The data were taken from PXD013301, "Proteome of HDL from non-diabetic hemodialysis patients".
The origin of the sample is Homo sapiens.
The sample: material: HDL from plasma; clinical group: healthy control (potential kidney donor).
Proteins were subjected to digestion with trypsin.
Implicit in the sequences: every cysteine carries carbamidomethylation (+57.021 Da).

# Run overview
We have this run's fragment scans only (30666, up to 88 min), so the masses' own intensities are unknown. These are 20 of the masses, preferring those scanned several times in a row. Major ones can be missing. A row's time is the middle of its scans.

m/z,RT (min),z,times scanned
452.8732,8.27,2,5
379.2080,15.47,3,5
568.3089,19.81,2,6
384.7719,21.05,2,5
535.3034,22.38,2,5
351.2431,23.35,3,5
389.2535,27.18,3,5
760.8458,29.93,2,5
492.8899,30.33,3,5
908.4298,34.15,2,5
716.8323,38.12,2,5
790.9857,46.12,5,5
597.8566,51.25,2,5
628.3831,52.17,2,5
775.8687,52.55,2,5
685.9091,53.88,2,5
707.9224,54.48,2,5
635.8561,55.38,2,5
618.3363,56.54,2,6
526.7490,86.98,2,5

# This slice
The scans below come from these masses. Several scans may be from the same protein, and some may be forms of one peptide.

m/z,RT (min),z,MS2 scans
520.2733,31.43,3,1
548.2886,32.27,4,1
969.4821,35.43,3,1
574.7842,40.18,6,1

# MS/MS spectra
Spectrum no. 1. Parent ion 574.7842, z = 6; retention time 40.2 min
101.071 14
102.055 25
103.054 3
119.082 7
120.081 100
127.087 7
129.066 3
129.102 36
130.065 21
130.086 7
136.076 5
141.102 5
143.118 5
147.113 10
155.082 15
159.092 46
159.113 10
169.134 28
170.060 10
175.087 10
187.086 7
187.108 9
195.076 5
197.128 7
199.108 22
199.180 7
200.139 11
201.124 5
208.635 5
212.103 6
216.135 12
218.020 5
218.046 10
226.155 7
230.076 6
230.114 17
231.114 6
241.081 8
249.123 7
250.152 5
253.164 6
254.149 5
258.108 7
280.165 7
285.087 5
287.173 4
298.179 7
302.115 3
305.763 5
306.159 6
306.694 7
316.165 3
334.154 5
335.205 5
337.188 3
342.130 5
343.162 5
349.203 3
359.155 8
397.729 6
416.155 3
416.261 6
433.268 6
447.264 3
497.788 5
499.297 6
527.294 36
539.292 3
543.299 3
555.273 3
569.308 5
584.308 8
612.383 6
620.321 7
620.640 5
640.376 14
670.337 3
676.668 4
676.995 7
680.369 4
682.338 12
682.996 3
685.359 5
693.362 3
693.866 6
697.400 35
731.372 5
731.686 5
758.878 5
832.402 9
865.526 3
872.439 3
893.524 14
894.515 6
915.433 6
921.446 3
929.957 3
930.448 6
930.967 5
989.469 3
Fragment matches: -
Candidate: unassigned

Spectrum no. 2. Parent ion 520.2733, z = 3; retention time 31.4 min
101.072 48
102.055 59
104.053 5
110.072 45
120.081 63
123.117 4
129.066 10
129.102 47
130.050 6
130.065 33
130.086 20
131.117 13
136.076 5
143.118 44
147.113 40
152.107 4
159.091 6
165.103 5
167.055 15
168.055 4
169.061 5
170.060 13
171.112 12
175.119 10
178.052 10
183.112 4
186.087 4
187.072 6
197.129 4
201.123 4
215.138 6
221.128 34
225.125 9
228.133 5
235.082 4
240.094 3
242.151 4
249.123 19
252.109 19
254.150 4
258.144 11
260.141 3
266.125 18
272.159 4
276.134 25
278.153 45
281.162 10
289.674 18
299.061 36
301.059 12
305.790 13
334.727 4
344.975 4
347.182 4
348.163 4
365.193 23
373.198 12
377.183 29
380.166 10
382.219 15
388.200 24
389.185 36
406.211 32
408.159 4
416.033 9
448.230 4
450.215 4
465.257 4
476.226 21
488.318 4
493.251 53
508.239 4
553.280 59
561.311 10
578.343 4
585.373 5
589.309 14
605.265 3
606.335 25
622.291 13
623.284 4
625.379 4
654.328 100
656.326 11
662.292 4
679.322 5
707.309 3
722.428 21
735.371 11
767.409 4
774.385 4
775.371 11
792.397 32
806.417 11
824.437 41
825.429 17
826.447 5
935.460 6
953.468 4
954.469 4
Fragment matches: 147.113 y1 | 278.153 y2 | 406.211 y3 | 553.280 y4 | 654.328 y5 | 767.409 y6 | 824.437 y7 | 953.468 y8 | 228.133 b2 | 365.193 b3 | 493.251 b4 | 606.335 b5 | 735.371 b6 | 792.397 b7 | 129.102 y1-H2O | 130.086 y1-NH3 | 260.141 y2-H2O | 388.200 y3-H2O | 389.185 y3-NH3 | 806.417 y7-H2O | 935.460 y8-H2O | 347.182 b3-H2O | 348.163 b3-NH3 | 476.226 b4-NH3 | 589.309 b5-NH3 | 774.385 b7-H2O | 775.371 b7-NH3 | 465.257 a4 | 578.343 a5 | 143.118 int GL-CO | 169.061 int EG-H2O | 171.112 int GL | 187.072 int EG | 197.129 int LT-H2O | 215.138 int LT | 221.128 int TF-CO | 242.151 int QL | 249.123 int TF | 252.109 int NH | 254.150 int GLT-H2O | 266.125 int HQ | 272.159 int GLT | 276.134 int FQ | 377.183 int TFQ | 380.166 int NHQ | 101.072 Imm-Q | 102.055 Imm-E | 104.053 Imm-M | 110.072 Imm-H | 120.081 Imm-F | 954.469 y8 iso1
Candidate: LNHQLEGLTFQMK, probability 0.99

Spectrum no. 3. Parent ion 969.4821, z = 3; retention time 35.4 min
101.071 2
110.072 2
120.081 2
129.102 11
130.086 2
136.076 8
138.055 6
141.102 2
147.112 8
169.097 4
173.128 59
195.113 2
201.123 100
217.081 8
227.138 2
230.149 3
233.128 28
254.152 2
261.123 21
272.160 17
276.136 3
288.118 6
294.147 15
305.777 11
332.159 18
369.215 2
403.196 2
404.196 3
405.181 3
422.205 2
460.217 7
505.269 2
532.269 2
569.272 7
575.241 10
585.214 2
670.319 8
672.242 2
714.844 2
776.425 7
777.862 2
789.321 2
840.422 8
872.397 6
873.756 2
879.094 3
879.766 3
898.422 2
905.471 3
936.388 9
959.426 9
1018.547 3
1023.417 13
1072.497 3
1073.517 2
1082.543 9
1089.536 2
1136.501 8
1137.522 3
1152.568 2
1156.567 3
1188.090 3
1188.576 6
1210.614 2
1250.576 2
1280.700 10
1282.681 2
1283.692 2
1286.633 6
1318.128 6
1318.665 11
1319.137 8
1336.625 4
Fragment matches: 147.112 y1 | 294.147 y2 | 422.205 y3 | 569.272 y4 | 670.319 y5 | 840.422 y7 | 1082.543 y9 | 1210.614 y10 | 1152.568 y19++ | 1188.090 y20++ | 1318.128 y22++ | 879.094 y22+++ | 201.123 b2 | 272.160 b3 | 369.215 b4 | 532.269 b5 | 129.102 y1-H2O | 130.086 y1-NH3 | 230.149 y2-CH4SO | 276.136 y2-H2O | 404.196 y3-H2O | 405.181 y3-NH3 | 776.425 y7-CH4SO | 905.471 y8-CH4SO | 1018.547 y9-CH4SO | 254.152 b3-H2O | 714.844 b13-NH3++ | 173.128 a2 | 141.102 int AP-CO | 169.097 int AP | 217.081 int DT | 233.128 int PY-CO | 261.123 int PY | 332.159 int APY | 403.196 int APYA | 460.217 int PYAQ | 575.241 int PYAQD | 101.071 Imm-Q | 110.072 Imm-H | 120.081 Imm-F | 136.076 Imm-Y
Candidate: SLAPYAQDTQEKLNHQLEGLTFQM[+15.9949]K, probability 0.99

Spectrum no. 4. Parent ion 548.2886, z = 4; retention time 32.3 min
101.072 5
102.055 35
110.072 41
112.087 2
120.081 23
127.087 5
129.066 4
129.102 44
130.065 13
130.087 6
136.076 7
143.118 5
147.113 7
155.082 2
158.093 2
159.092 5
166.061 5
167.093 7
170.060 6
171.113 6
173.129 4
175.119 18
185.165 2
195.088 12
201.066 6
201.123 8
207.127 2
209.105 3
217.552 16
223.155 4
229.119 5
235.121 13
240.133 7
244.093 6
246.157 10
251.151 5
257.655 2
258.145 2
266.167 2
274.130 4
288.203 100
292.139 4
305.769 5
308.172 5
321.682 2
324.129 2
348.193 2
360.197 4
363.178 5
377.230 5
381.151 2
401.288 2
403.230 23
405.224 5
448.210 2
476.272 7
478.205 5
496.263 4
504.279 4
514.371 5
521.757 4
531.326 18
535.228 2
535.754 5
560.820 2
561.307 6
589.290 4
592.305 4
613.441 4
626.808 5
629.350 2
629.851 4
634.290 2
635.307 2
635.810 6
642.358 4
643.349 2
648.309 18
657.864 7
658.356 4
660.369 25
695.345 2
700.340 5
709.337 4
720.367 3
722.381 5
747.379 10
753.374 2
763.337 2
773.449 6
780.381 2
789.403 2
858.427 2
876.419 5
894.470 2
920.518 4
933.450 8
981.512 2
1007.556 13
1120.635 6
Fragment matches: 175.119 y1 | 288.203 y2 | 403.230 y3 | 531.326 y4 | 266.167 y4++ | 660.369 y5 | 773.449 y6 | 920.518 y7 | 1007.556 y8 | 504.279 y8++ | 1120.635 y9 | 560.820 y9++ | 629.350 y10++ | 657.864 y11++ | 722.381 y12++ | 171.113 b2 | 405.224 b4 | 648.309 b7 | 747.379 b8 | 876.419 b9 | 933.450 b10 | 535.754 b11++ | 635.810 b13++ | 158.093 y1-NH3 | 257.655 y4-NH3++ | 642.358 y5-H2O | 643.349 y5-NH3 | 321.682 y5-H2O++ | 626.808 b13-H2O++ | 700.340 b14-H2O++ | 143.118 a2 | 377.230 a4 | 101.072 int AG-CO | 127.087 int GP-CO | 129.066 int AG | 155.082 int GP | 167.093 int GH-CO | 173.129 int LS-CO | 195.088 int GH | 201.123 int LS | 209.105 int HA | 223.155 int HL-CO | 229.119 int VE | 235.121 int PH | 240.133 int EK-H2O | 244.093 int AGD | 251.151 int HL | 258.145 int EK | 292.139 int GPH | 308.172 int GHL | 324.129 int EGH | 348.193 int LSF | 363.178 int GPHA | 381.151 int HAGD | 478.205 int PHAGD | 102.055 Imm-E | 110.072 Imm-H | 112.087 Imm-R-NH3 | 120.081 Imm-F
Candidate: LGPHAGDVEGHLSFLEKDLR, probability 0.99

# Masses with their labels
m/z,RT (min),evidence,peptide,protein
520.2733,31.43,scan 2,LNHQLEGLTFQMK,APOA4
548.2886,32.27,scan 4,LGPHAGDVEGHLSFLEKDLR,APOA4
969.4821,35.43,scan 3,SLAPYAQDTQEKLNHQLEGLTFQM[+15.9949]K,APOA4
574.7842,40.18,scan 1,unknown,-

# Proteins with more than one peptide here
- Scans 2, 3 and 4: 3 peptides of Apolipoprotein A-IV (APOA4, P06727). These scans cover residues 222-246 and 329-348 of its 396 residues.